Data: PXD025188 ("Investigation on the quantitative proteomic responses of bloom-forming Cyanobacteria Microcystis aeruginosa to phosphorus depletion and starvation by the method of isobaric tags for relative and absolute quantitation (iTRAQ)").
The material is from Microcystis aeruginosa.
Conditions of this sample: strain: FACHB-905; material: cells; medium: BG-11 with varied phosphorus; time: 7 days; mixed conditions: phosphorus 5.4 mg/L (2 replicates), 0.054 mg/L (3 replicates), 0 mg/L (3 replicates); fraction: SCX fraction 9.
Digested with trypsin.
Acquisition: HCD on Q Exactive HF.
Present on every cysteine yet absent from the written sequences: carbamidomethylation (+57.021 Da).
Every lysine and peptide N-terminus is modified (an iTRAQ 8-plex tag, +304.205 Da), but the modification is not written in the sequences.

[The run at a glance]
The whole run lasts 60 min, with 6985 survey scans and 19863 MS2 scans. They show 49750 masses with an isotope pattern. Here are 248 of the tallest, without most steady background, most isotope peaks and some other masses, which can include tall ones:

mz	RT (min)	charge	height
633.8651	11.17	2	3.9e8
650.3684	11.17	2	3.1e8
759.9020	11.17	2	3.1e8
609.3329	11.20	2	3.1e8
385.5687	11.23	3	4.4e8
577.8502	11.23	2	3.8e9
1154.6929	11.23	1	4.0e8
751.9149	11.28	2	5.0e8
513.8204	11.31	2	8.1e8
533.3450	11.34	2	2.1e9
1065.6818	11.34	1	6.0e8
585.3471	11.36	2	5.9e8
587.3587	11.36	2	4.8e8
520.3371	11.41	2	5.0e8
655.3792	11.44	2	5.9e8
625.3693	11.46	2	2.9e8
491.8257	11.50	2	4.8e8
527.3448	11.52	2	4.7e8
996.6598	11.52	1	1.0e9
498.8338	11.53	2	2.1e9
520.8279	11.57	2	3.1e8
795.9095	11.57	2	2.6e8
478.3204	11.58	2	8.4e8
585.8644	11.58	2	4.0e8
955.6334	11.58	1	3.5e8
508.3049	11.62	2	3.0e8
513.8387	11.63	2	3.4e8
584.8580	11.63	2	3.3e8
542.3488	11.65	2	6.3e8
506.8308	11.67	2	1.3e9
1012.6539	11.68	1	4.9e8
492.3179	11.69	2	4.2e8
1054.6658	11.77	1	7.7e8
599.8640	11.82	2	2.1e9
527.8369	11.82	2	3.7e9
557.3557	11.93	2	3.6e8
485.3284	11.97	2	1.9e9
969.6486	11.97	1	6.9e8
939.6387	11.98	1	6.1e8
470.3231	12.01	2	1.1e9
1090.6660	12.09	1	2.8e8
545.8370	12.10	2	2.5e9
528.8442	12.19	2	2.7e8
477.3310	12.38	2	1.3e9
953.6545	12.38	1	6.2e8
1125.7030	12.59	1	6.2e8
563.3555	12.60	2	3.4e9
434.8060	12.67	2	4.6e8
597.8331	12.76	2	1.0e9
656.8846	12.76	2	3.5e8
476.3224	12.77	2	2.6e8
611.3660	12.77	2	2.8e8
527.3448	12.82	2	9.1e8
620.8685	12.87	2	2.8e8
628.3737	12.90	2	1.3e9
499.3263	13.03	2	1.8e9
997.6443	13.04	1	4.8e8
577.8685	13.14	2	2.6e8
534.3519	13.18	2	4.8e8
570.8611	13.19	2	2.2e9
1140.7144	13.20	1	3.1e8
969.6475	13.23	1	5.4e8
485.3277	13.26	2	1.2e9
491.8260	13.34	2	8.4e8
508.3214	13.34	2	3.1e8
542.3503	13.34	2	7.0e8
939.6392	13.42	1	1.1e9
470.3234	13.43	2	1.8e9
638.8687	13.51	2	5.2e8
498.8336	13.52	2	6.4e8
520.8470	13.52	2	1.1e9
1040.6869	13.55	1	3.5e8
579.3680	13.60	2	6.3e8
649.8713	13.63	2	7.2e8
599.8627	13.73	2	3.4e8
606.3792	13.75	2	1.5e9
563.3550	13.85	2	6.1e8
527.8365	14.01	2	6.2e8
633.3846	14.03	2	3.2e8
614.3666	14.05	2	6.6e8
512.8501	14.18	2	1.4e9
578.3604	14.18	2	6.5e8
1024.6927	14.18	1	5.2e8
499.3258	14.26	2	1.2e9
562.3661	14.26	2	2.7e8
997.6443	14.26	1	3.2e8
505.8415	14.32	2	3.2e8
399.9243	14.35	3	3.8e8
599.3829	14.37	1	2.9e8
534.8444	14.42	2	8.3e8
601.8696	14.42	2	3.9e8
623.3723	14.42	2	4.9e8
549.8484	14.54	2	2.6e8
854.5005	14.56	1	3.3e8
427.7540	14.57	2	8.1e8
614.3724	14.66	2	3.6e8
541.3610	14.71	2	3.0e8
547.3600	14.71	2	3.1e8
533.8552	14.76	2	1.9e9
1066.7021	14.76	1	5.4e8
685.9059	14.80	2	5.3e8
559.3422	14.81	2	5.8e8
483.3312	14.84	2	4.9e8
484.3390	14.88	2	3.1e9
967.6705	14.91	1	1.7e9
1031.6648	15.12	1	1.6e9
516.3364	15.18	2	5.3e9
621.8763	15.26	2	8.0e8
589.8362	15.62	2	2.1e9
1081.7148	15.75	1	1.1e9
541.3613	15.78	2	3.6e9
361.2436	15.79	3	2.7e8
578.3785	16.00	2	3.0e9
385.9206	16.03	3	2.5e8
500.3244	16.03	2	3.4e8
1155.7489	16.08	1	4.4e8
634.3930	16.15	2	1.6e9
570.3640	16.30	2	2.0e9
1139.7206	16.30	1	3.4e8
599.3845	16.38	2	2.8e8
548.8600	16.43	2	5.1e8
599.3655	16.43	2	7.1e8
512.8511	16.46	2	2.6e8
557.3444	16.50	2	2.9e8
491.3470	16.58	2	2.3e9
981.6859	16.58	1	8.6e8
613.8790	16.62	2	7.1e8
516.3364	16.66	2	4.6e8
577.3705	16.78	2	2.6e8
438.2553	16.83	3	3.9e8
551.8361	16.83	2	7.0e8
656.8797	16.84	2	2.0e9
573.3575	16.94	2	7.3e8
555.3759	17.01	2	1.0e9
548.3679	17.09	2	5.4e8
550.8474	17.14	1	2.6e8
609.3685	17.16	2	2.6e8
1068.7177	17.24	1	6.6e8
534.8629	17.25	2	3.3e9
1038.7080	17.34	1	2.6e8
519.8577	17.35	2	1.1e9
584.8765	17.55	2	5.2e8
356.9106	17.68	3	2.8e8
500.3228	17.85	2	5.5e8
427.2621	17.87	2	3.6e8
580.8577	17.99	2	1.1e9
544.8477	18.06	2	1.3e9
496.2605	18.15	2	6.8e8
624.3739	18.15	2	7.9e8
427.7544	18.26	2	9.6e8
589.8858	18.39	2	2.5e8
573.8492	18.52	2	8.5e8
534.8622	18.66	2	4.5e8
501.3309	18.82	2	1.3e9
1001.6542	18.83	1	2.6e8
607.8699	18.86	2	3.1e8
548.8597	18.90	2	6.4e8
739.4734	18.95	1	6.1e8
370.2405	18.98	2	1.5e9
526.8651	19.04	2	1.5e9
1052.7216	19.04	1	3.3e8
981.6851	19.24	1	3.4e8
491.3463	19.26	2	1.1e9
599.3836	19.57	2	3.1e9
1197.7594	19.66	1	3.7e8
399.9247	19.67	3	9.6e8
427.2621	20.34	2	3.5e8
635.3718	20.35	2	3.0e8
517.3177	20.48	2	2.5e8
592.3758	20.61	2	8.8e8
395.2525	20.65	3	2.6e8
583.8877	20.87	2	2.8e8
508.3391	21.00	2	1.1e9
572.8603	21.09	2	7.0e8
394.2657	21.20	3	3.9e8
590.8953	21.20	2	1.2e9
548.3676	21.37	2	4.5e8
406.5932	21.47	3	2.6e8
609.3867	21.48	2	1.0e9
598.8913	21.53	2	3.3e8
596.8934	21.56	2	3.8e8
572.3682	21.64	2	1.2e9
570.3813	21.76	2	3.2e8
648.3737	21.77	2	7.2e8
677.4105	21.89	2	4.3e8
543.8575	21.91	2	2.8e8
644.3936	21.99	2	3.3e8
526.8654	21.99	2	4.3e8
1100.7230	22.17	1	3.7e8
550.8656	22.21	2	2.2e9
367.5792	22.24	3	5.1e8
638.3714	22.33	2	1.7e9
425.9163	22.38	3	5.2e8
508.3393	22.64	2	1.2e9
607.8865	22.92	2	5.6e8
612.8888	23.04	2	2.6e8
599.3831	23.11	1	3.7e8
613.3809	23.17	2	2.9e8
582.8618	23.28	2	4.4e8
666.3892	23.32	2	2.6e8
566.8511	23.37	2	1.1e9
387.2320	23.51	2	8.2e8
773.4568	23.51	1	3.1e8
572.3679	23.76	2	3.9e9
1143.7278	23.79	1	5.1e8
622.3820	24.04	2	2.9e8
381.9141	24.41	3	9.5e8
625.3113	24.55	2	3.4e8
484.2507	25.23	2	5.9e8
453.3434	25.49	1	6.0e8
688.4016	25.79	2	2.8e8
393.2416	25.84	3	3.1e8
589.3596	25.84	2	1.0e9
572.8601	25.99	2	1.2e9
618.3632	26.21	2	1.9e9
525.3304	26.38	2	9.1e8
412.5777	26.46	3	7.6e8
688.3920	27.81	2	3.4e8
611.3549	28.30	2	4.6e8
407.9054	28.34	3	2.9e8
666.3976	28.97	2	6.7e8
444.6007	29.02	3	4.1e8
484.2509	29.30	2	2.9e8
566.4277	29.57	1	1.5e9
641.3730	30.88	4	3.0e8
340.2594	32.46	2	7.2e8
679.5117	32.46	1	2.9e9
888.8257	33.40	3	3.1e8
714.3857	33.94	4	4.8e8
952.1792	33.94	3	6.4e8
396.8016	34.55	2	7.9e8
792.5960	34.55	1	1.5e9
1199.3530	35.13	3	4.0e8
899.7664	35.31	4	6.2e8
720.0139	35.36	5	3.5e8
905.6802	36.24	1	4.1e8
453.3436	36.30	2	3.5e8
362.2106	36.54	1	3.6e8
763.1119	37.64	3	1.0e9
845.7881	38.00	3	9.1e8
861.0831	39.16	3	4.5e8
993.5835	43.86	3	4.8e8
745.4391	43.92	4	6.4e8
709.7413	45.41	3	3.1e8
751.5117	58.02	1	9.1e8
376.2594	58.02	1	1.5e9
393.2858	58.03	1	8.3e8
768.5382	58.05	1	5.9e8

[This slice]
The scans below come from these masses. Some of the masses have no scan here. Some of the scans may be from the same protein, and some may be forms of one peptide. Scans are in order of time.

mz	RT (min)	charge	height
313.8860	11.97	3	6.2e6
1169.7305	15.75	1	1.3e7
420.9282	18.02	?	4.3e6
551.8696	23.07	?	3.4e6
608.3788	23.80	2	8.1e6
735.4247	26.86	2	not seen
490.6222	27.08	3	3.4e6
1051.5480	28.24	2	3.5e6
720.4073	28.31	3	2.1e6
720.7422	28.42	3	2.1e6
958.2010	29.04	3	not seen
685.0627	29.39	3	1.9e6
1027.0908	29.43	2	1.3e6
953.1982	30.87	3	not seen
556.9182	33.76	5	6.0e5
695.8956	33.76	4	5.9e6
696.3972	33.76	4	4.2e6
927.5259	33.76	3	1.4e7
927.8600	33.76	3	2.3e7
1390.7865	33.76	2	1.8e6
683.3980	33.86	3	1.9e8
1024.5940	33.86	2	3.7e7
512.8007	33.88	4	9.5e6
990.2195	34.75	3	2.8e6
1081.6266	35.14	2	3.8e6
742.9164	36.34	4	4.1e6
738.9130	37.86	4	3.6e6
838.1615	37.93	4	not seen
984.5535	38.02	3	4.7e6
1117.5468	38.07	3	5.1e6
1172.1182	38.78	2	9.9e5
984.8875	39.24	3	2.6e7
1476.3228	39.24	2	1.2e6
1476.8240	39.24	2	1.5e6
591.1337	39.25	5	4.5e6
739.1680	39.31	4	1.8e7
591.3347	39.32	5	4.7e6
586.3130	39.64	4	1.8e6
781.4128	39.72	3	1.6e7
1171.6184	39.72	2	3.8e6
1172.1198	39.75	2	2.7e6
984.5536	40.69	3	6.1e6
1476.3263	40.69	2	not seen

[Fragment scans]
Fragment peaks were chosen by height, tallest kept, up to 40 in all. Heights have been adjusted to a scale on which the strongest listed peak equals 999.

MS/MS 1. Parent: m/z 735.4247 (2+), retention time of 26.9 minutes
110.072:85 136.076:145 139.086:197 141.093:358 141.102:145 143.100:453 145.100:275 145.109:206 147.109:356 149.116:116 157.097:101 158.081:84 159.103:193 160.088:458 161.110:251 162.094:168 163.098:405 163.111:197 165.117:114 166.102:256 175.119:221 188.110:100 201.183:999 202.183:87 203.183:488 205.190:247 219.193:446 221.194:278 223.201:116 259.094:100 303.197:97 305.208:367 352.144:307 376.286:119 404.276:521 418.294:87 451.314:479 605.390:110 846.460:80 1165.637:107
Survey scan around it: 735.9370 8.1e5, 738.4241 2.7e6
Best hit: VWNSVEK
How sure: 0.85
Annotation: 451.314 is y1 | 404.276 is b1 | 376.286 is a1

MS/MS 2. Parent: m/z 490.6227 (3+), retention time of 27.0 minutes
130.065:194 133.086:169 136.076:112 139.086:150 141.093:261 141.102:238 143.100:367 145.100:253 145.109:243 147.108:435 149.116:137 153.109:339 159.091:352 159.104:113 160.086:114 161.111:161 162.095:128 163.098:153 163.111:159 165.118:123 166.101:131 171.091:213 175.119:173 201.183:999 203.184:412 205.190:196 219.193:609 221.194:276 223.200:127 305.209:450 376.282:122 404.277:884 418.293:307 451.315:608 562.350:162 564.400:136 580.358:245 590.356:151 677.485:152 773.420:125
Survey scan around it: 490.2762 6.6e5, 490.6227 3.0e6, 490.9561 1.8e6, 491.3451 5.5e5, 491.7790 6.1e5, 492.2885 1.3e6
Best hit: VWNSVEK
How sure: 0.90
Annotation: 451.315 is y1 | 580.358 is y2 | 404.277 is b1 | 590.356 is b2 | 562.350 is y2-18 | 773.420 is b4-18 | 376.282 is a1 | 159.091 is Imm-W

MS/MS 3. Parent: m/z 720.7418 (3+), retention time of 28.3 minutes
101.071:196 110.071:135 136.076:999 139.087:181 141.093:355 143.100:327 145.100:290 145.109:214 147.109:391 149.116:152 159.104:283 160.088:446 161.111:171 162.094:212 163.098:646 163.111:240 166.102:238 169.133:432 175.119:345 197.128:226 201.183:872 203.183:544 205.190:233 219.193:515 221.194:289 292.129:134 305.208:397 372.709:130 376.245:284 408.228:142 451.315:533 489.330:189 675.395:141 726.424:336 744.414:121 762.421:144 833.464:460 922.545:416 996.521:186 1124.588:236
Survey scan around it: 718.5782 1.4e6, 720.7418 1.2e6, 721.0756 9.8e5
Best hit: ALGESAYQIPVSSTK picked at isotope +1
How sure: 0.99
Annotation: 451.315 is y1 | 726.424 is y4 | 922.545 is y6 | 376.245 is b1 | 489.330 is b2 | 675.395 is b4 | 762.421 is b5 | 833.464 is b6 | 996.521 is b7 | 1124.588 is b8 | 744.414 is b5-18 | 101.071 is Imm-Q | 136.076 is Imm-Y | 305.208 is intact tag

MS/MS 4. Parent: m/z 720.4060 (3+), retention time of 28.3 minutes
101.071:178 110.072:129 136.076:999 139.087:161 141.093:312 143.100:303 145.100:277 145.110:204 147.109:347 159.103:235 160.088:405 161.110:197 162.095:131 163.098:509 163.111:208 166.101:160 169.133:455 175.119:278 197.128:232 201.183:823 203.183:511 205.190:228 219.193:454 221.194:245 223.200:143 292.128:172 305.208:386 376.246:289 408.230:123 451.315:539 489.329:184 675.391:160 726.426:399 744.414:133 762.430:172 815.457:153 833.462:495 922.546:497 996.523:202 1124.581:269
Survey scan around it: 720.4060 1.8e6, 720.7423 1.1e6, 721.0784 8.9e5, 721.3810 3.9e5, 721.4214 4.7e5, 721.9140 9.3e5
Best hit: ALGESAYQIPVSSTK
How sure: 0.99
Annotation: 451.315 is y1 | 726.426 is y4 | 922.546 is y6 | 376.246 is b1 | 489.329 is b2 | 675.391 is b4 | 762.430 is b5 | 833.462 is b6 | 996.523 is b7 | 1124.581 is b8 | 744.414 is b5-18 | 815.457 is b6-18 | 101.071 is Imm-Q | 136.076 is Imm-Y | 305.208 is intact tag

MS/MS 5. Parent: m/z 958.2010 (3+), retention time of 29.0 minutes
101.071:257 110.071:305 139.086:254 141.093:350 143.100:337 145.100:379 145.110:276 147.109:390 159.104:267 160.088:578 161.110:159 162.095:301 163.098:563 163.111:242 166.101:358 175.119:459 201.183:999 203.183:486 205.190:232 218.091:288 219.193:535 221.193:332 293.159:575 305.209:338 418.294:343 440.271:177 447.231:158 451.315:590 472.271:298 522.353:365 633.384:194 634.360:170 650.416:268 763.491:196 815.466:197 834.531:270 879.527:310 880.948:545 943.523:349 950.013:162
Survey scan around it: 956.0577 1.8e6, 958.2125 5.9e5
Best hit: IM[+15.9949]IHQPLGGAQGQASDIAIQAK picked at isotope +1
How sure: 0.80
Annotation: 451.315 is y1 | 522.353 is y2 | 650.416 is y3 | 763.491 is y4 | 834.531 is y5 | 418.294 is b1 | 815.466 is b4 | 943.523 is b5 | 472.271 is b5(2+) | 634.360 is b9(2+) | 633.384 is y3-17 | 879.527 is b5-64 | 101.071 is Imm-Q | 110.071 is Imm-H | 305.209 is intact tag

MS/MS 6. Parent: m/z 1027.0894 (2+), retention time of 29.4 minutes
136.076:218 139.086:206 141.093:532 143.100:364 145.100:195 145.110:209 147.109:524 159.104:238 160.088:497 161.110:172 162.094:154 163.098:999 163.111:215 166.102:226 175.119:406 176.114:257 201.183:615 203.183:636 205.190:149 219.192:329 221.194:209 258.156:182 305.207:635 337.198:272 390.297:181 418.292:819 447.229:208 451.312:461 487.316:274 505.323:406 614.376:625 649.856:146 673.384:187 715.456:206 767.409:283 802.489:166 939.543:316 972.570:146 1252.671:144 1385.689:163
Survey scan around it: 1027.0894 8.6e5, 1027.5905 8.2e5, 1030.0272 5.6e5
Best hit: LSPISPSQPIDYK
How sure: 0.95
Annotation: 451.312 is y1 | 614.376 is y2 | 939.543 is y5 | 418.292 is b1 | 505.323 is b2 | 715.456 is b4 | 802.489 is b5 | 487.316 is b2-18 | 390.297 is a1 | 136.076 is Imm-Y | 305.207 is intact tag

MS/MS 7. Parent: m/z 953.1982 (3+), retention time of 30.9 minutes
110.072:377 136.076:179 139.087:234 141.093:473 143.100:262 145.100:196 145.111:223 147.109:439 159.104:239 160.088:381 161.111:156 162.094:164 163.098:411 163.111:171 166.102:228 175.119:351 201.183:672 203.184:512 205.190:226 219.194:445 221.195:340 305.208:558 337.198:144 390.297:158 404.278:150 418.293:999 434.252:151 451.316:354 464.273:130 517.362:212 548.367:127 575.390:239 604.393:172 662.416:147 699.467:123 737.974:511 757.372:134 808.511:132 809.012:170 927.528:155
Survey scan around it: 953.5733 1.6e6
Best hit: unknown

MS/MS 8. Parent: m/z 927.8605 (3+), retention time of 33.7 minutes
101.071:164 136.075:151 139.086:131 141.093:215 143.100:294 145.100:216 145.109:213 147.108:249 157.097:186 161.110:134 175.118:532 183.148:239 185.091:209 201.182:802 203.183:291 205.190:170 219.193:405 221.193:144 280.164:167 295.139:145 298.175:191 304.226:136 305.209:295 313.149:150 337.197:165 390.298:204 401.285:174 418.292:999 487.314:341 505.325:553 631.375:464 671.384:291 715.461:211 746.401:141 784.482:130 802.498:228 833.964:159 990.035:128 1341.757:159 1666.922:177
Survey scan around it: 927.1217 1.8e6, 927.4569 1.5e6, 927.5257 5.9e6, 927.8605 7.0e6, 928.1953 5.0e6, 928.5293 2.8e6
Best hit: LSPISPSQPIDYKDTELLR picked at isotope +1
How sure: 0.99
Annotation: 175.118 is y1 | 401.285 is y3 | 631.375 is y5 | 746.401 is y6 | 1341.757 is y8 | 671.384 is y8(2+) | 1666.922 is y11 | 833.964 is y11(2+) | 990.035 is y14(2+) | 418.292 is b1 | 505.325 is b2 | 715.461 is b4 | 802.498 is b5 | 487.314 is b2-18 | 784.482 is b5-18 | 390.298 is a1 | 157.097 is int SP-28 | 185.091 is int SP | 280.164 is int SPI-18 | 295.139 is int PSQ-18 | 298.175 is int SPI | 313.149 is int PSQ | 101.071 is Imm-Q | 136.075 is Imm-Y | 305.209 is intact tag

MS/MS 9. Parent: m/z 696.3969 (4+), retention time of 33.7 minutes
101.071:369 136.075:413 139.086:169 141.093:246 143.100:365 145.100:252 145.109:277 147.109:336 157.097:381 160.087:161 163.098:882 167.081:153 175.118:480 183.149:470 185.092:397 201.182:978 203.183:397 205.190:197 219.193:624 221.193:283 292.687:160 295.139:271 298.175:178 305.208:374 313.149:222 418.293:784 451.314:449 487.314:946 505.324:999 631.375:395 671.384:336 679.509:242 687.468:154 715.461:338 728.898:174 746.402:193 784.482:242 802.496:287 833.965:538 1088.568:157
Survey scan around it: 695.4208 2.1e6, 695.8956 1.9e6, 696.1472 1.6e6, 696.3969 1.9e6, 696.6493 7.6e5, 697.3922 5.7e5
Best hit: LSPISPSQPIDYKDTELLR picked at isotope +2
How sure: 0.98
Annotation: 175.118 is y1 | 631.375 is y5 | 746.402 is y6 | 671.384 is y8(2+) | 728.898 is y9(2+) | 833.965 is y11(2+) | 418.293 is b1 | 505.324 is b2 | 715.461 is b4 | 802.496 is b5 | 487.314 is b2-18 | 784.482 is b5-18 | 687.468 is a4 | 157.097 is int SP-28 | 167.081 is int SP-18 | 185.092 is int SP | 295.139 is int PSQ-18 | 298.175 is int SPI | 313.149 is int PSQ | 101.071 is Imm-Q | 136.075 is Imm-Y

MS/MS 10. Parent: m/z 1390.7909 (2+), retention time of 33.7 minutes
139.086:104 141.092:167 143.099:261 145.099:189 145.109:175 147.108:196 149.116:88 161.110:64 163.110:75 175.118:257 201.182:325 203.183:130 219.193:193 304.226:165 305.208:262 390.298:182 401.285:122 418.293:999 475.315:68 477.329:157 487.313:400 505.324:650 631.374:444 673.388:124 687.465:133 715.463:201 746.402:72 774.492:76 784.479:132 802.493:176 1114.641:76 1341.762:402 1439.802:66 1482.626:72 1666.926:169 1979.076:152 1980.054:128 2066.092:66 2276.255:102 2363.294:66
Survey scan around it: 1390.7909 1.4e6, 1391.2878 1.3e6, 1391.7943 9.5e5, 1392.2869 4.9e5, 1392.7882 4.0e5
Compared with scan 6, this peptide measures about 727.40 Da heavier. Recurring here: that scan's b1, b2, b4 and b5. Shifted by that mass: that scan's y2 to 1341.762 (y8 here), y5 to 1666.926 (y11 here).
Best hit: LSPISPSQPIDYKDTELLR
How sure: 0.99
Annotation: 175.118 is y1 | 401.285 is y3 | 631.374 is y5 | 746.402 is y6 | 1341.762 is y8 | 1666.926 is y11 | 1979.076 is y14 | 2066.092 is y15 | 2276.255 is y17 | 2363.294 is y18 | 418.293 is b1 | 505.324 is b2 | 715.463 is b4 | 802.493 is b5 | 1114.641 is b8 | 1439.802 is b11 | 487.313 is b2-18 | 784.479 is b5-18 | 390.298 is a1 | 477.329 is a2 | 687.465 is a4

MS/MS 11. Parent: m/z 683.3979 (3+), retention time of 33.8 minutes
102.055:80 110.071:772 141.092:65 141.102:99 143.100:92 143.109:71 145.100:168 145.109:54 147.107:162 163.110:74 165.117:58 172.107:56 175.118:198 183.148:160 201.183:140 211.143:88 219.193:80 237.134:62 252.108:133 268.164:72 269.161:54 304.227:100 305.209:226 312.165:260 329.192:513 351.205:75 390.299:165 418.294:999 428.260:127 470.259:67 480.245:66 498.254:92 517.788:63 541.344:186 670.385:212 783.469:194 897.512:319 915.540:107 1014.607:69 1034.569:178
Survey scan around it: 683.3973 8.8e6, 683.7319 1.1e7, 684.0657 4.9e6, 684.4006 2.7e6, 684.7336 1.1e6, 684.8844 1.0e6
Best hit: IPLGTEVHNIELVPGR
How sure: 0.99
Annotation: 175.118 is y1 | 329.192 is y3 | 428.260 is y4 | 541.344 is y5 | 670.385 is y6 | 783.469 is y7 | 897.512 is y8 | 1034.569 is y9 | 517.788 is y9(2+) | 418.294 is b1 | 915.540 is b6 | 1014.607 is b7 | 312.165 is y3-17 | 390.299 is a1 | 183.148 is int PL-28 | 211.143 is int PL | 237.134 is int VH | 252.108 is int HN | 268.164 is int PLG | 470.259 is int NIEL | 498.254 is int PLGTE | 102.055 is Imm-E | 110.071 is Imm-H | 305.209 is intact tag

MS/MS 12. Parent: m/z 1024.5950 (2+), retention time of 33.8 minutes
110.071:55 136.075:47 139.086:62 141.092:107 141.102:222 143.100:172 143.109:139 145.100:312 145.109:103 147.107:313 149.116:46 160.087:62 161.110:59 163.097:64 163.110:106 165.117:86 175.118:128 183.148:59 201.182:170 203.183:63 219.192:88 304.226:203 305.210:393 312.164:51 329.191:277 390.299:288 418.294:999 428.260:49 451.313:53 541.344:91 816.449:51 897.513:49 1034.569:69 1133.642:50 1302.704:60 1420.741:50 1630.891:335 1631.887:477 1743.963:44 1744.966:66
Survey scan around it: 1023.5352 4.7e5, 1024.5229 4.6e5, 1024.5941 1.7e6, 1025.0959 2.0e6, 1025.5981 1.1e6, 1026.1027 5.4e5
The same neutral mass as scan 11, in a different charge state and at about the same time. Recurring here: that scan's b1, y1, y3, y4, y5, y8 and y9.
Best hit: IPLGTEVHNIELVPGR
How sure: 0.99
Annotation: 175.118 is y1 | 329.191 is y3 | 428.260 is y4 | 541.344 is y5 | 897.513 is y8 | 1034.569 is y9 | 1133.642 is y10 | 1420.741 is y13 | 1630.891 is y15 | 418.294 is b1 | 312.164 is y3-17 | 390.299 is a1 | 110.071 is Imm-H | 305.210 is intact tag | 1631.887 is y15 isotope

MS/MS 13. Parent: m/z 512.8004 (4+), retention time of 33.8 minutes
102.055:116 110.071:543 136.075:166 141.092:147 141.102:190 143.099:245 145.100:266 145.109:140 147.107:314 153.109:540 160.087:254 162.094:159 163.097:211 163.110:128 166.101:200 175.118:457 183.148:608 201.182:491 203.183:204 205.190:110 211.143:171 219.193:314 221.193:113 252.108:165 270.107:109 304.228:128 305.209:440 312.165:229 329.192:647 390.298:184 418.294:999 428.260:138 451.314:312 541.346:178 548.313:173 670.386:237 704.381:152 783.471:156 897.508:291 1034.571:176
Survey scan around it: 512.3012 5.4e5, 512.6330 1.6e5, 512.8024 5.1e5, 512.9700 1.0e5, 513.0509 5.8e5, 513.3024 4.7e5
The same neutral mass as scan 11, at another charge and at about the same time. Recurring here: that scan's y1, y3, y4, y5, y6, y7, y8 and y9.
Best hit: IPLGTEVHNIELVPGR
How sure: 0.99
Annotation: 175.118 is y1 | 329.192 is y3 | 428.260 is y4 | 541.346 is y5 | 670.386 is y6 | 783.471 is y7 | 897.508 is y8 | 1034.571 is y9 | 418.294 is b1 | 312.165 is y3-17 | 390.298 is a1 | 102.055 is Imm-E | 110.071 is Imm-H | 305.209 is intact tag

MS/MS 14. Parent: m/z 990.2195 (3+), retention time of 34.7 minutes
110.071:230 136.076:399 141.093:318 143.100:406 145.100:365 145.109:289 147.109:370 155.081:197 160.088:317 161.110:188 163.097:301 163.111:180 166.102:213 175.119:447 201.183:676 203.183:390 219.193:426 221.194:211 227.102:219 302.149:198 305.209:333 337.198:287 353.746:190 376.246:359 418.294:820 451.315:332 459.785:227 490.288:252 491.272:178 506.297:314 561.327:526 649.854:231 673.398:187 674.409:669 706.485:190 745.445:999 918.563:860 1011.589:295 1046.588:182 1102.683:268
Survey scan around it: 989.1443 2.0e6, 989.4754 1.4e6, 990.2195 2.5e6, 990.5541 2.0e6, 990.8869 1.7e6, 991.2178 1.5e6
Best hit: ANAIAPGFINTEM[+15.9949]TLAIPDKVR picked at isotope +2
How sure: 0.45
Not ruled out: ANAIAPGFIN[+0.9840]TEM[+15.9949]TLAIPDKVR picked at isotope +1 (0.40)
Either deamidation, or the instrument picked a heavier isotope.
Annotation under the best match: 175.119 is y1 | 706.485 is y3 | 353.746 is y3(2+) | 918.563 is y5 | 459.785 is y5(2+) | 1102.683 is y7 | 376.246 is b1 | 490.288 is b2 | 561.327 is b3 | 674.409 is b4 | 745.445 is b5 | 1046.588 is b8 | 302.149 is int PGF | 305.209 is intact tag

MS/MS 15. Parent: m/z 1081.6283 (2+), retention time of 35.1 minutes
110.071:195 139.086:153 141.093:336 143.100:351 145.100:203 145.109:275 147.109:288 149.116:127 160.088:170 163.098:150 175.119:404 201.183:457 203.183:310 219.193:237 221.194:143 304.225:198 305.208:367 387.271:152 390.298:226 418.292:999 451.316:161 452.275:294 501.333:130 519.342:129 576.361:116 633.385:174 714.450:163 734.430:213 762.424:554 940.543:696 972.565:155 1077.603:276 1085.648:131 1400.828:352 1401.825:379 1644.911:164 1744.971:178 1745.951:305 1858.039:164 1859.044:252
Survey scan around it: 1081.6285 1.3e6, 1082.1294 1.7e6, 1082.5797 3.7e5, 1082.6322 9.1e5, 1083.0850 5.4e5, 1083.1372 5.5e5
Best hit: LTGGEPLLHPEVVEIVR
How sure: 0.99
Annotation: 175.119 is y1 | 387.271 is y3 | 714.450 is y6 | 940.543 is y8 | 1077.603 is y9 | 1400.828 is y12 | 1744.971 is y16 | 418.292 is b1 | 519.342 is b2 | 576.361 is b3 | 633.385 is b4 | 762.424 is b5 | 972.565 is b7 | 1085.648 is b8 | 501.333 is b2-18 | 390.298 is a1 | 734.430 is a5 | 110.071 is Imm-H | 1401.825 is y12 isotope

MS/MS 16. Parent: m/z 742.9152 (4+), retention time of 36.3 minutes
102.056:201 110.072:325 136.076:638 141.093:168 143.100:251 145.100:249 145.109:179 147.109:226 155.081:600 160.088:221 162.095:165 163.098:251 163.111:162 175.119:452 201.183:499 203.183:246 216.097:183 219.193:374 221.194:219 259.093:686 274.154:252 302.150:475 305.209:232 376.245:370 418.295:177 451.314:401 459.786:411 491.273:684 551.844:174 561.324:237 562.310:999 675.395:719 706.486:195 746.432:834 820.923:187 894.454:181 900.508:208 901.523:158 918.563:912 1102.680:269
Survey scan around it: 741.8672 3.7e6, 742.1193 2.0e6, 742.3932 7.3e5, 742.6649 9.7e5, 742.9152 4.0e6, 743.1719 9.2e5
Best hit: AN[+0.9840]AIAPGFINTEM[+15.9949]TLAIPDKVR picked at isotope +1
How sure: 0.80
Not ruled out: AN[+0.9840]AIAPGFIN[+0.9840]TEM[+15.9949]TLAIPDKVR (0.10)
Either deamidation, or the instrument picked a heavier isotope.
Annotation under the best match: 175.119 is y1 | 706.486 is y3 | 918.563 is y5 | 459.786 is y5(2+) | 1102.680 is y7 | 551.844 is y7(2+) | 376.245 is b1 | 491.273 is b2 | 562.310 is b3 | 675.395 is b4 | 746.432 is b5 | 900.508 is b7 | 901.523 is y5-17 | 155.081 is int PG | 216.097 is int NT | 302.150 is int PGF | 102.056 is Imm-E | 305.209 is intact tag

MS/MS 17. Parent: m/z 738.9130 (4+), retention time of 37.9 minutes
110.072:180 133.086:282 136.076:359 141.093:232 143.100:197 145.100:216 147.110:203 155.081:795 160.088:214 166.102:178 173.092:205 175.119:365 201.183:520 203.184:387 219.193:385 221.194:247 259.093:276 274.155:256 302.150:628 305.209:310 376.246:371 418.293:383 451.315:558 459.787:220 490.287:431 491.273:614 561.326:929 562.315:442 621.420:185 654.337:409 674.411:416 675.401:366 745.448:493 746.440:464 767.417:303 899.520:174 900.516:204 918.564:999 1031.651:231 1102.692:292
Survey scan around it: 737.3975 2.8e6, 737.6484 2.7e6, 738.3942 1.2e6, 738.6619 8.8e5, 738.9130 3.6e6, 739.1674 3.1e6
Best hit: AN[+0.9840]AIAPGFIN[+0.9840]TEMTLAIPDKVR
How sure: 0.45
Not ruled out: AN[+0.9840]AIAPGFINTEMTLAIPDKVR picked at isotope +1 (0.30); ANAIAPGFIN[+0.9840]TEMTLAIPDKVR picked at isotope +1 (0.10)
Either deamidation, or the instrument picked a heavier isotope.
Annotation under the best match: 175.119 is y1 | 918.564 is y5 | 459.787 is y5(2+) | 1031.651 is y6 | 1102.692 is y7 | 376.246 is b1 | 491.273 is b2 | 562.315 is b3 | 675.401 is b4 | 746.440 is b5 | 900.516 is b7 | 302.150 is int PGF

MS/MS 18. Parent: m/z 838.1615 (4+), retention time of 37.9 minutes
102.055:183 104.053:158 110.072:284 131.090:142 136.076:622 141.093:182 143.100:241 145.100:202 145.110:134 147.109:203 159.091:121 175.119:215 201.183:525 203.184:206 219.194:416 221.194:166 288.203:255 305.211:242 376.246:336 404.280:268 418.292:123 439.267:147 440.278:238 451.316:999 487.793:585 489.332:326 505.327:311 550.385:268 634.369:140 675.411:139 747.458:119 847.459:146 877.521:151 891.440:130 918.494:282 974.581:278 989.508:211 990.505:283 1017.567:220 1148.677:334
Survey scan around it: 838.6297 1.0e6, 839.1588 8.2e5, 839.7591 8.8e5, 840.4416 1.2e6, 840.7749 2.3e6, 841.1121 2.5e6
Best hit: VTPEEEMEGLDVGEHGMEAYSGFVK picked at isotope +1
How sure: 0.60
Annotation: 451.316 is y1 | 550.385 is y2 | 404.280 is b1 | 505.327 is b2 | 989.508 is b6 | 102.055 is Imm-E | 104.053 is Imm-M | 110.072 is Imm-H | 136.076 is Imm-Y | 305.211 is intact tag | 990.505 is b6 isotope

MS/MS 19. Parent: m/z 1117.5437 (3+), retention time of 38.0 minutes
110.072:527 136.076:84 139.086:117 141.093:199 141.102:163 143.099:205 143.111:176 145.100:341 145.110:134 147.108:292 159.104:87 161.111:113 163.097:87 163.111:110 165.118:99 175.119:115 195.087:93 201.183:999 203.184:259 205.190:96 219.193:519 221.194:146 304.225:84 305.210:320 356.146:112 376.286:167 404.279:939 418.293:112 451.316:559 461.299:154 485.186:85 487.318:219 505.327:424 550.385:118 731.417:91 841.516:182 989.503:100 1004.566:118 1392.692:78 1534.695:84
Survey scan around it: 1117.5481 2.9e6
Best hit: VTPEEEMEGLDVGEHGMEAYSGFVK picked at isotope +2
How sure: 0.90
Annotation: 451.316 is y1 | 550.385 is y2 | 841.516 is y5 | 1004.566 is y6 | 1392.692 is y10 | 404.279 is b1 | 505.327 is b2 | 731.417 is b4 | 989.503 is b6 | 487.318 is b2-18 | 376.286 is a1 | 195.087 is int HG | 356.146 is int PEE | 485.186 is int PEEE | 110.072 is Imm-H | 136.076 is Imm-Y | 305.210 is intact tag

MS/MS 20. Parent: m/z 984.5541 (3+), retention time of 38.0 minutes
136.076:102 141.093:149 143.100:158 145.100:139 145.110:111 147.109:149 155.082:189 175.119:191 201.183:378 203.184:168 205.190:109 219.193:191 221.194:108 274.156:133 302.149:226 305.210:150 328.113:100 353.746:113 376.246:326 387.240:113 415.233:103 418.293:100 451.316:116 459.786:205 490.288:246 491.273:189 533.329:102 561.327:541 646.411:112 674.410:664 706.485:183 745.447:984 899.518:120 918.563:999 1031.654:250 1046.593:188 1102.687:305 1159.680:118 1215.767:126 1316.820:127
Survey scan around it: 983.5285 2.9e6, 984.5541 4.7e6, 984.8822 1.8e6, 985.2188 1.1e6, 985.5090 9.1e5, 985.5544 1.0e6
Best hit: ANAIAPGFINTEMTLAIPDKVR picked at isotope +1
How sure: 0.70
Not ruled out: ANAIAPGFIN[+0.9840]TEMTLAIPDKVR (0.30)
Either deamidation, or the instrument picked a heavier isotope.
Annotation under the best match: 175.119 is y1 | 706.485 is y3 | 353.746 is y3(2+) | 918.563 is y5 | 459.786 is y5(2+) | 1031.654 is y6 | 1102.687 is y7 | 1215.767 is y8 | 1316.820 is y9 | 376.246 is b1 | 490.288 is b2 | 561.327 is b3 | 674.410 is b4 | 745.447 is b5 | 899.518 is b7 | 1046.593 is b8 | 1159.680 is b9 | 533.329 is a3 | 646.411 is a4 | 155.082 is int PG | 302.149 is int PGF | 415.233 is int PGFI | 305.210 is intact tag

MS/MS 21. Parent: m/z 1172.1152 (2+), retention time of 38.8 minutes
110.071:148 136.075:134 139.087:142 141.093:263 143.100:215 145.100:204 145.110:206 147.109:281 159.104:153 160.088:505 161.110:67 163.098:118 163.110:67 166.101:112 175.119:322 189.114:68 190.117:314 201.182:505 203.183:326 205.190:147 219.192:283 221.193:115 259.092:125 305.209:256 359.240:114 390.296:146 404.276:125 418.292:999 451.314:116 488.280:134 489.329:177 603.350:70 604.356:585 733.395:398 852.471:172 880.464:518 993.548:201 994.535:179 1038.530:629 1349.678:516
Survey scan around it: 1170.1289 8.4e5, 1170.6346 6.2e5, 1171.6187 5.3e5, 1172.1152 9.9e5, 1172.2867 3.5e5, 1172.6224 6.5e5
Best hit: LADEFIPVN[+0.9840]GHNLEELAR picked at isotope +1
How sure: 0.90
Annotation: 175.119 is y1 | 359.240 is y3 | 488.280 is y4 | 1038.530 is y9 | 1349.678 is y12 | 418.292 is b1 | 489.329 is b2 | 604.356 is b3 | 733.395 is b4 | 880.464 is b5 | 993.548 is b6 | 390.296 is a1 | 852.471 is a5 | 259.092 is int EE | 110.071 is Imm-H | 305.209 is intact tag

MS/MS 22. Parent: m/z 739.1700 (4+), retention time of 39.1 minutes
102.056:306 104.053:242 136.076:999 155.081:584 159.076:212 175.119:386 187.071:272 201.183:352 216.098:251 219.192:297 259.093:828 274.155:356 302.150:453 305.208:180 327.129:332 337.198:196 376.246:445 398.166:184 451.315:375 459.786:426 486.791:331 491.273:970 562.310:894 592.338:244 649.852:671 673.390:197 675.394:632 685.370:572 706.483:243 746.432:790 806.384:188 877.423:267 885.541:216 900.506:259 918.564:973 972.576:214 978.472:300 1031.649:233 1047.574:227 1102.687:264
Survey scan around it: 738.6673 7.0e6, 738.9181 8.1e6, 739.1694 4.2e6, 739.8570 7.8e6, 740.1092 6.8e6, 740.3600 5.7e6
Best hit: AN[+0.9840]AIAPGFINTEMTLAIPDKVR picked at isotope +2
How sure: 0.85
Annotation: 175.119 is y1 | 706.483 is y3 | 918.564 is y5 | 459.786 is y5(2+) | 1031.649 is y6 | 1102.687 is y7 | 376.246 is b1 | 491.273 is b2 | 562.310 is b3 | 675.394 is b4 | 746.432 is b5 | 900.506 is b7 | 1047.574 is b8 | 155.081 is int PG | 159.076 is int N[+0.9840]A-28 | 187.071 is int N[+0.9840]A | 216.098 is int NT | 302.150 is int PGF | 102.056 is Imm-E | 104.053 is Imm-M

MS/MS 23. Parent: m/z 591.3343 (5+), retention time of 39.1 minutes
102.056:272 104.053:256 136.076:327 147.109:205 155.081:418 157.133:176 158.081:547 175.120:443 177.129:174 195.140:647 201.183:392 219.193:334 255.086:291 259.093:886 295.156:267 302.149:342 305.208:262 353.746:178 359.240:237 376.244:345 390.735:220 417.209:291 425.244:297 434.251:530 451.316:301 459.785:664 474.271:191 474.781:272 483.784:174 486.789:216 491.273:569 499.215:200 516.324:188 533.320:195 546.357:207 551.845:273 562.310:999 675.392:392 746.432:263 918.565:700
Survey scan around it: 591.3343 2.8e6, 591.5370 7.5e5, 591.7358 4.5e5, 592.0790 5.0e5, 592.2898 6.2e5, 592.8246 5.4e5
Best hit: AN[+0.9840]AIAPGFINTEMTLAIPDKVR picked at isotope +1
How sure: 0.75
Not ruled out: AN[+0.9840]AIAPGFIN[+0.9840]TEMTLAIPDKVR (0.10)
Either deamidation, or the instrument picked a heavier isotope.
Annotation under the best match: 175.120 is y1 | 353.746 is y3(2+) | 918.565 is y5 | 459.785 is y5(2+) | 516.324 is y6(2+) | 551.845 is y7(2+) | 376.244 is b1 | 491.273 is b2 | 562.310 is b3 | 675.392 is b4 | 746.432 is b5 | 302.149 is int PGF | 102.056 is Imm-E | 104.053 is Imm-M

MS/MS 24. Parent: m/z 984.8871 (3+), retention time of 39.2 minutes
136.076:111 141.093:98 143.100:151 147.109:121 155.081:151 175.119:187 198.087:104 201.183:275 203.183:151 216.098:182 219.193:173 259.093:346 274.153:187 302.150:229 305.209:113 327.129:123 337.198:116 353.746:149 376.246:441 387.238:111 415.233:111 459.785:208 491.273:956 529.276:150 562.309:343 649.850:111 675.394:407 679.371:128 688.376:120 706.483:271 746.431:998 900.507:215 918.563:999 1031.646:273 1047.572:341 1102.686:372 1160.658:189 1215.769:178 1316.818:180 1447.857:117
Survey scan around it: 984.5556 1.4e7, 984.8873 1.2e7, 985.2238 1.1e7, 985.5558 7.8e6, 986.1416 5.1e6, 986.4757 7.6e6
Best hit: AN[+0.9840]AIAPGFINTEMTLAIPDKVR picked at isotope +1
How sure: 0.90
Annotation: 175.119 is y1 | 706.483 is y3 | 353.746 is y3(2+) | 918.563 is y5 | 459.785 is y5(2+) | 1031.646 is y6 | 1102.686 is y7 | 1215.769 is y8 | 1316.818 is y9 | 1447.857 is y10 | 376.246 is b1 | 491.273 is b2 | 562.309 is b3 | 675.394 is b4 | 746.431 is b5 | 900.507 is b7 | 1047.572 is b8 | 1160.658 is b9 | 155.081 is int PG | 198.087 is int NT-18 | 216.098 is int NT | 302.150 is int PGF | 415.233 is int PGFI | 529.276 is int PGFIN | 305.209 is intact tag

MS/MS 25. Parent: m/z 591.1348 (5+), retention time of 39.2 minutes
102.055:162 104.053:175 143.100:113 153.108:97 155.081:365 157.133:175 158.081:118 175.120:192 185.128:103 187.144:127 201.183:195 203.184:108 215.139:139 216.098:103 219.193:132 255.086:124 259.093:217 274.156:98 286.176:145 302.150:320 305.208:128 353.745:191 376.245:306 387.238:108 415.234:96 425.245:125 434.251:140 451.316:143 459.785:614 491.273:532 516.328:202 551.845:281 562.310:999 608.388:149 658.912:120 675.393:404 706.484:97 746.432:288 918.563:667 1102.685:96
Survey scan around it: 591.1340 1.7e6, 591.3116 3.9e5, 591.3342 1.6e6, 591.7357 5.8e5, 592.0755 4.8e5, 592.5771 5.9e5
Best hit: AN[+0.9840]AIAPGFINTEMTLAIPDKVR
How sure: 0.99
Annotation: 175.120 is y1 | 706.484 is y3 | 353.745 is y3(2+) | 918.563 is y5 | 459.785 is y5(2+) | 516.328 is y6(2+) | 1102.685 is y7 | 551.845 is y7(2+) | 608.388 is y8(2+) | 658.912 is y9(2+) | 376.245 is b1 | 491.273 is b2 | 562.310 is b3 | 675.393 is b4 | 746.432 is b5 | 155.081 is int PG | 157.133 is int AI-28 | 185.128 is int AI | 187.144 is int TL-28 | 215.139 is int TL | 216.098 is int NT | 286.176 is int TLA | 302.150 is int PGF | 415.234 is int PGFI | 102.055 is Imm-E | 104.053 is Imm-M

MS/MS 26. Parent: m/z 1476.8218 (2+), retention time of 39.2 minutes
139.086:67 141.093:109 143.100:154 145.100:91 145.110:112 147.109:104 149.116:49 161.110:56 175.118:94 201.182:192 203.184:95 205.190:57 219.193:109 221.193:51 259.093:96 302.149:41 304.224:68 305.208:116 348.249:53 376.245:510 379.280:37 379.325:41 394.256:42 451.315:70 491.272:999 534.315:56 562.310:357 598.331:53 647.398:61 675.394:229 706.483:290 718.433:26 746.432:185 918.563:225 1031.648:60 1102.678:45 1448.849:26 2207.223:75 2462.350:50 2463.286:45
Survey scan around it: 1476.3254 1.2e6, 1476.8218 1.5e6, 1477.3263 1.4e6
Relative to scan 25, this peptide measures about 0.99 Da heavier. The peaks in common include that scan's b2, b3, b4, b5, y1, y3, y5 and y7.
Best hit: AN[+0.9840]AIAPGFIN[+0.9840]TEMTLAIPDKVR
How sure: 0.65
Not ruled out: AN[+0.9840]AIAPGFINTEMTLAIPDKVR picked at isotope +1 (0.25)
Either deamidation, or the instrument picked a heavier isotope.
Annotation under the best match: 175.118 is y1 | 706.483 is y3 | 918.563 is y5 | 1031.648 is y6 | 1102.678 is y7 | 2462.350 is y20 | 376.245 is b1 | 491.272 is b2 | 562.310 is b3 | 675.394 is b4 | 746.432 is b5 | 348.249 is a1 | 534.315 is a3 | 647.398 is a4 | 718.433 is a5 | 302.149 is int PGF | 305.208 is intact tag

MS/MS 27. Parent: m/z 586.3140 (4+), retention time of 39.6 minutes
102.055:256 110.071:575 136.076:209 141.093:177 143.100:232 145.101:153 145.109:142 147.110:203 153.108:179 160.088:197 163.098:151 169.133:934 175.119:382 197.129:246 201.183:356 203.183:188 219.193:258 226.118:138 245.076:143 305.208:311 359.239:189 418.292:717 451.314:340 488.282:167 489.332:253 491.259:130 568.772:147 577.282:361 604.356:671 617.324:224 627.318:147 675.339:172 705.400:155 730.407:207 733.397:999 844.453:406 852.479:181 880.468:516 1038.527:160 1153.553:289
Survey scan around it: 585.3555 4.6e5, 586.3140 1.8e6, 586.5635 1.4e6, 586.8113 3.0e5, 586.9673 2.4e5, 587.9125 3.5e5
Best hit: LADEFIPVN[+0.9840]GHNLEELAR
How sure: 0.99
Annotation: 175.119 is y1 | 359.239 is y3 | 488.282 is y4 | 617.324 is y5 | 730.407 is y6 | 844.453 is y7 | 491.259 is y8(2+) | 1038.527 is y9 | 1153.553 is y10 | 577.282 is y10(2+) | 675.339 is y12(2+) | 418.292 is b1 | 489.332 is b2 | 604.356 is b3 | 733.397 is b4 | 880.468 is b5 | 568.772 is y10-17(2+) | 852.479 is a5 | 169.133 is int PV-28 | 197.129 is int PV | 245.076 is int DE | 102.055 is Imm-E | 110.071 is Imm-H

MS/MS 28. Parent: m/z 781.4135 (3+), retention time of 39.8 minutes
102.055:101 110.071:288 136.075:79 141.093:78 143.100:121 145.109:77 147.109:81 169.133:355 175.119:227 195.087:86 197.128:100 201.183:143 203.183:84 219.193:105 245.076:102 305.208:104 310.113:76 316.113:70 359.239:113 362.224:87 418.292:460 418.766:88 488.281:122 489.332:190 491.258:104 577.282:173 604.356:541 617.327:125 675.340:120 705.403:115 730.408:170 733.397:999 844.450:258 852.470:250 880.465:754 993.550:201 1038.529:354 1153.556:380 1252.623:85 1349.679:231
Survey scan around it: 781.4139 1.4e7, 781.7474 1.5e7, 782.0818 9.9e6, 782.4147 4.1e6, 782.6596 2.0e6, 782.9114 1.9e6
Same neutral mass as scan 27, in a different charge state and at about the same time. The peaks in common include that scan's y5, y6, y7, y8(2+), y9, y10, y10(2+) and y12(2+).
Best hit: LADEFIPVN[+0.9840]GHNLEELAR
How sure: 0.99
Annotation: 175.119 is y1 | 359.239 is y3 | 488.281 is y4 | 617.327 is y5 | 730.408 is y6 | 844.450 is y7 | 491.258 is y8(2+) | 1038.529 is y9 | 1153.556 is y10 | 577.282 is y10(2+) | 1252.623 is y11 | 1349.679 is y12 | 675.340 is y12(2+) | 418.292 is b1 | 489.332 is b2 | 604.356 is b3 | 733.397 is b4 | 880.465 is b5 | 993.550 is b6 | 705.403 is a4 | 852.470 is a5 | 169.133 is int PV-28 | 195.087 is int GH | 197.128 is int PV | 245.076 is int DE | 310.113 is int N[+0.9840]GH | 316.113 is int ADE | 102.055 is Imm-E | 110.071 is Imm-H

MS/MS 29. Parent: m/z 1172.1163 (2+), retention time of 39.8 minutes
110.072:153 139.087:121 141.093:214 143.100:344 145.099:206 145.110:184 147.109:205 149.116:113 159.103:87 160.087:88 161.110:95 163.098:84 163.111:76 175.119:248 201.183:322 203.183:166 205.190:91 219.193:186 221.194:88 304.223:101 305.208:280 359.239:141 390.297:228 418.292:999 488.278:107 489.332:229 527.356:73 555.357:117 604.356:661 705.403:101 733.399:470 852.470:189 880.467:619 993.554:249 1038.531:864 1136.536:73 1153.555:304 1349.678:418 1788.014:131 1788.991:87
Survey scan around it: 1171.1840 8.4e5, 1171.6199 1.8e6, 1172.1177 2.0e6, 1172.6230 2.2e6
Best hit: LADEFIPVN[+0.9840]GHNLEELAR picked at isotope +1
How sure: 0.90
Annotation: 175.119 is y1 | 359.239 is y3 | 488.278 is y4 | 1038.531 is y9 | 1153.555 is y10 | 1349.678 is y12 | 418.292 is b1 | 489.332 is b2 | 604.356 is b3 | 733.399 is b4 | 880.467 is b5 | 993.554 is b6 | 1136.536 is y10-17 | 390.297 is a1 | 705.403 is a4 | 852.470 is a5 | 110.072 is Imm-H

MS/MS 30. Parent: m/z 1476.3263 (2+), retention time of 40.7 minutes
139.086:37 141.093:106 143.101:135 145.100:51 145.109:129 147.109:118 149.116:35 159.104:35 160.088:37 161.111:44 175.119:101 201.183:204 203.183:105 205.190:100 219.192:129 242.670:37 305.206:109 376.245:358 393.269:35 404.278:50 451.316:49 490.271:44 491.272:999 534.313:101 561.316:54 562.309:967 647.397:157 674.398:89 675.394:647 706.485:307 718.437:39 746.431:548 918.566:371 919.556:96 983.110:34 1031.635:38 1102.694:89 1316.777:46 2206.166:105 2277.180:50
Same neutral mass as scan 25, in a different charge state. Recurring here: scan 25's b2, b3, b4, b5, y1, y3, y5 and y7.
Best hit: AN[+0.9840]AIAPGFINTEMTLAIPDKVR
How sure: 0.90
Annotation: 175.119 is y1 | 706.485 is y3 | 918.566 is y5 | 1031.635 is y6 | 1102.694 is y7 | 2206.166 is y17 | 376.245 is b1 | 491.272 is b2 | 562.309 is b3 | 675.394 is b4 | 746.431 is b5 | 534.313 is a3 | 647.397 is a4 | 718.437 is a5

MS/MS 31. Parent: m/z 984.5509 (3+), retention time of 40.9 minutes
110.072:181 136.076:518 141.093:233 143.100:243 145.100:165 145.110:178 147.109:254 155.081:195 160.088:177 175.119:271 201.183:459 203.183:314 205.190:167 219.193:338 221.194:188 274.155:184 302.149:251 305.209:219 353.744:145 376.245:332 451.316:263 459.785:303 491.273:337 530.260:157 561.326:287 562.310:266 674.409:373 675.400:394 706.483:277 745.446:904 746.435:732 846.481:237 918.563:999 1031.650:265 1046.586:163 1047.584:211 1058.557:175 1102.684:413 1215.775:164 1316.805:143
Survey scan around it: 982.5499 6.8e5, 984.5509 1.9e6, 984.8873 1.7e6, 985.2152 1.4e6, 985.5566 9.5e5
Same neutral mass as scan 25, at another charge, but 2 min later. The peaks in common include that scan's b4, b5, y1, y3, y3(2+), y5, y5(2+) and y7.
Best hit: AN[+0.9840]AIAPGFINTEMTLAIPDKVR
How sure: 0.75
Not ruled out: ANAIAPGFIN[+0.9840]TEMTLAIPDKVR (0.10); ANAIAPGFINTEMTLAIPDKVR picked at isotope +1 (0.05)
Annotation under the best match: 175.119 is y1 | 706.483 is y3 | 353.744 is y3(2+) | 918.563 is y5 | 459.785 is y5(2+) | 1031.650 is y6 | 1102.684 is y7 | 1215.775 is y8 | 1316.805 is y9 | 376.245 is b1 | 491.273 is b2 | 562.310 is b3 | 675.400 is b4 | 746.435 is b5 | 1047.584 is b8 | 1046.586 is y16-17(2+) | 155.081 is int PG | 302.149 is int PGF | 305.209 is intact tag

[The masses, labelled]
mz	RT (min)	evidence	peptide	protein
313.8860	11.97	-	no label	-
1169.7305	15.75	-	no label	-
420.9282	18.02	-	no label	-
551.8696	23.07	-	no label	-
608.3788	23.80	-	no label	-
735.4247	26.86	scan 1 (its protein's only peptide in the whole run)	VWNSVEK	ispH (rests on one peptide)
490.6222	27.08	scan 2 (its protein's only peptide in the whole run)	VWNSVEK	ispH (rests on one peptide)
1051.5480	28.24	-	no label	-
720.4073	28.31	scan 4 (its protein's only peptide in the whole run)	ALGESAYQIPVSSTK	3-oxoacyl-[acyl-carrier-protein] synthase 2 (B0JUD0) (rests on one peptide)
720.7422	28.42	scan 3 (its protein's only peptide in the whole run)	ALGESAYQIPVSSTK picked at isotope +1	3-oxoacyl-[acyl-carrier-protein] synthase 2 (B0JUD0) (rests on one peptide)
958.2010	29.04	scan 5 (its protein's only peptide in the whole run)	IM[+15.9949]IHQPLGGAQGQASDIAIQAK picked at isotope +1 (uncertain)	clpP, if the peptide is right (rests on one peptide)
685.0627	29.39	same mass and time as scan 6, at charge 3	LSPISPSQPIDYK	rpsR
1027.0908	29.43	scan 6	LSPISPSQPIDYK	rpsR
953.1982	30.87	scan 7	no label	-
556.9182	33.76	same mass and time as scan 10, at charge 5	LSPISPSQPIDYKDTELLR	rpsR
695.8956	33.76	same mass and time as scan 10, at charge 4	LSPISPSQPIDYKDTELLR	rpsR
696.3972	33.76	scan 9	LSPISPSQPIDYKDTELLR picked at isotope +2	rpsR
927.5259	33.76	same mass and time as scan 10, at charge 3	LSPISPSQPIDYKDTELLR	rpsR
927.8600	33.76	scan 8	LSPISPSQPIDYKDTELLR picked at isotope +1	rpsR
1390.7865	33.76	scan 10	LSPISPSQPIDYKDTELLR	rpsR
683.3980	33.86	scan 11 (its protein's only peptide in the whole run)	IPLGTEVHNIELVPGR	rplB (rests on one peptide)
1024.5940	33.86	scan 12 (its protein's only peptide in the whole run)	IPLGTEVHNIELVPGR	rplB (rests on one peptide)
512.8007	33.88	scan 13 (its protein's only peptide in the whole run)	IPLGTEVHNIELVPGR	rplB (rests on one peptide)
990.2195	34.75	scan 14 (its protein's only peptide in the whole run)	ANAIAPGFINTEM[+15.9949]TLAIPDKVR picked at isotope +2 (uncertain)	phaB (rests on one peptide)
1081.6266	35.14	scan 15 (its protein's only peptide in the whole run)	LTGGEPLLHPEVVEIVR	moaA (rests on one peptide)
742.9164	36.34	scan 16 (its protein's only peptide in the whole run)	AN[+0.9840]AIAPGFINTEM[+15.9949]TLAIPDKVR picked at isotope +1 (uncertain)	phaB (rests on one peptide)
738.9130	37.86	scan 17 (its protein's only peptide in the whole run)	AN[+0.9840]AIAPGFIN[+0.9840]TEMTLAIPDKVR (uncertain)	phaB (rests on one peptide)
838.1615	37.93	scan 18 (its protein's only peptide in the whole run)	VTPEEEMEGLDVGEHGMEAYSGFVK picked at isotope +1 (uncertain)	Ammonium transporter (B0JQV4), if the peptide is right (rests on one peptide)
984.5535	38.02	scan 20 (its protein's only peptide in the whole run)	ANAIAPGFINTEMTLAIPDKVR picked at isotope +1 (uncertain)	phaB (rests on one peptide)
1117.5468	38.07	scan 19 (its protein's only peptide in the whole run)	VTPEEEMEGLDVGEHGMEAYSGFVK picked at isotope +2	Ammonium transporter (B0JQV4) (rests on one peptide)
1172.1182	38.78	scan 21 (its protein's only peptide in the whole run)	LADEFIPVN[+0.9840]GHNLEELAR picked at isotope +1	kdpB (rests on one peptide)
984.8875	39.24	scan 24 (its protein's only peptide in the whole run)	AN[+0.9840]AIAPGFINTEMTLAIPDKVR picked at isotope +1	phaB (rests on one peptide)
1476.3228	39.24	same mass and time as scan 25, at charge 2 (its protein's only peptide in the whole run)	AN[+0.9840]AIAPGFINTEMTLAIPDKVR	phaB (rests on one peptide)
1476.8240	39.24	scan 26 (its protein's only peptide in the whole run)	AN[+0.9840]AIAPGFIN[+0.9840]TEMTLAIPDKVR (uncertain)	phaB (rests on one peptide)
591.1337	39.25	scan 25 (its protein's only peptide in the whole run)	AN[+0.9840]AIAPGFINTEMTLAIPDKVR	phaB (rests on one peptide)
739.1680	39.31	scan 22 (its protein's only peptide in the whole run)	AN[+0.9840]AIAPGFINTEMTLAIPDKVR picked at isotope +2	phaB (rests on one peptide)
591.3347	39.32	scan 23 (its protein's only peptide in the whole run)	AN[+0.9840]AIAPGFINTEMTLAIPDKVR picked at isotope +1 (uncertain)	phaB (rests on one peptide)
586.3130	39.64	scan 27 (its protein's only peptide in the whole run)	LADEFIPVN[+0.9840]GHNLEELAR	kdpB (rests on one peptide)
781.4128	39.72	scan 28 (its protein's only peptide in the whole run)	LADEFIPVN[+0.9840]GHNLEELAR	kdpB (rests on one peptide)
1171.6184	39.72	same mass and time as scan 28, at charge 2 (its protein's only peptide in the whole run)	LADEFIPVN[+0.9840]GHNLEELAR	kdpB (rests on one peptide)
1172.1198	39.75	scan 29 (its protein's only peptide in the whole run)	LADEFIPVN[+0.9840]GHNLEELAR picked at isotope +1	kdpB (rests on one peptide)
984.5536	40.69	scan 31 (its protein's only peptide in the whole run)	AN[+0.9840]AIAPGFINTEMTLAIPDKVR (modification uncertain)	phaB (rests on one peptide)
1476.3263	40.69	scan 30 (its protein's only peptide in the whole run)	AN[+0.9840]AIAPGFINTEMTLAIPDKVR	phaB (rests on one peptide)

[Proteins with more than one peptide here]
- Scans 6, 8, 9 and 10: 2 peptides of Small ribosomal subunit protein bS18 (rpsR, B0JVN4). These scans cover residues 8-26 of its 71 residues.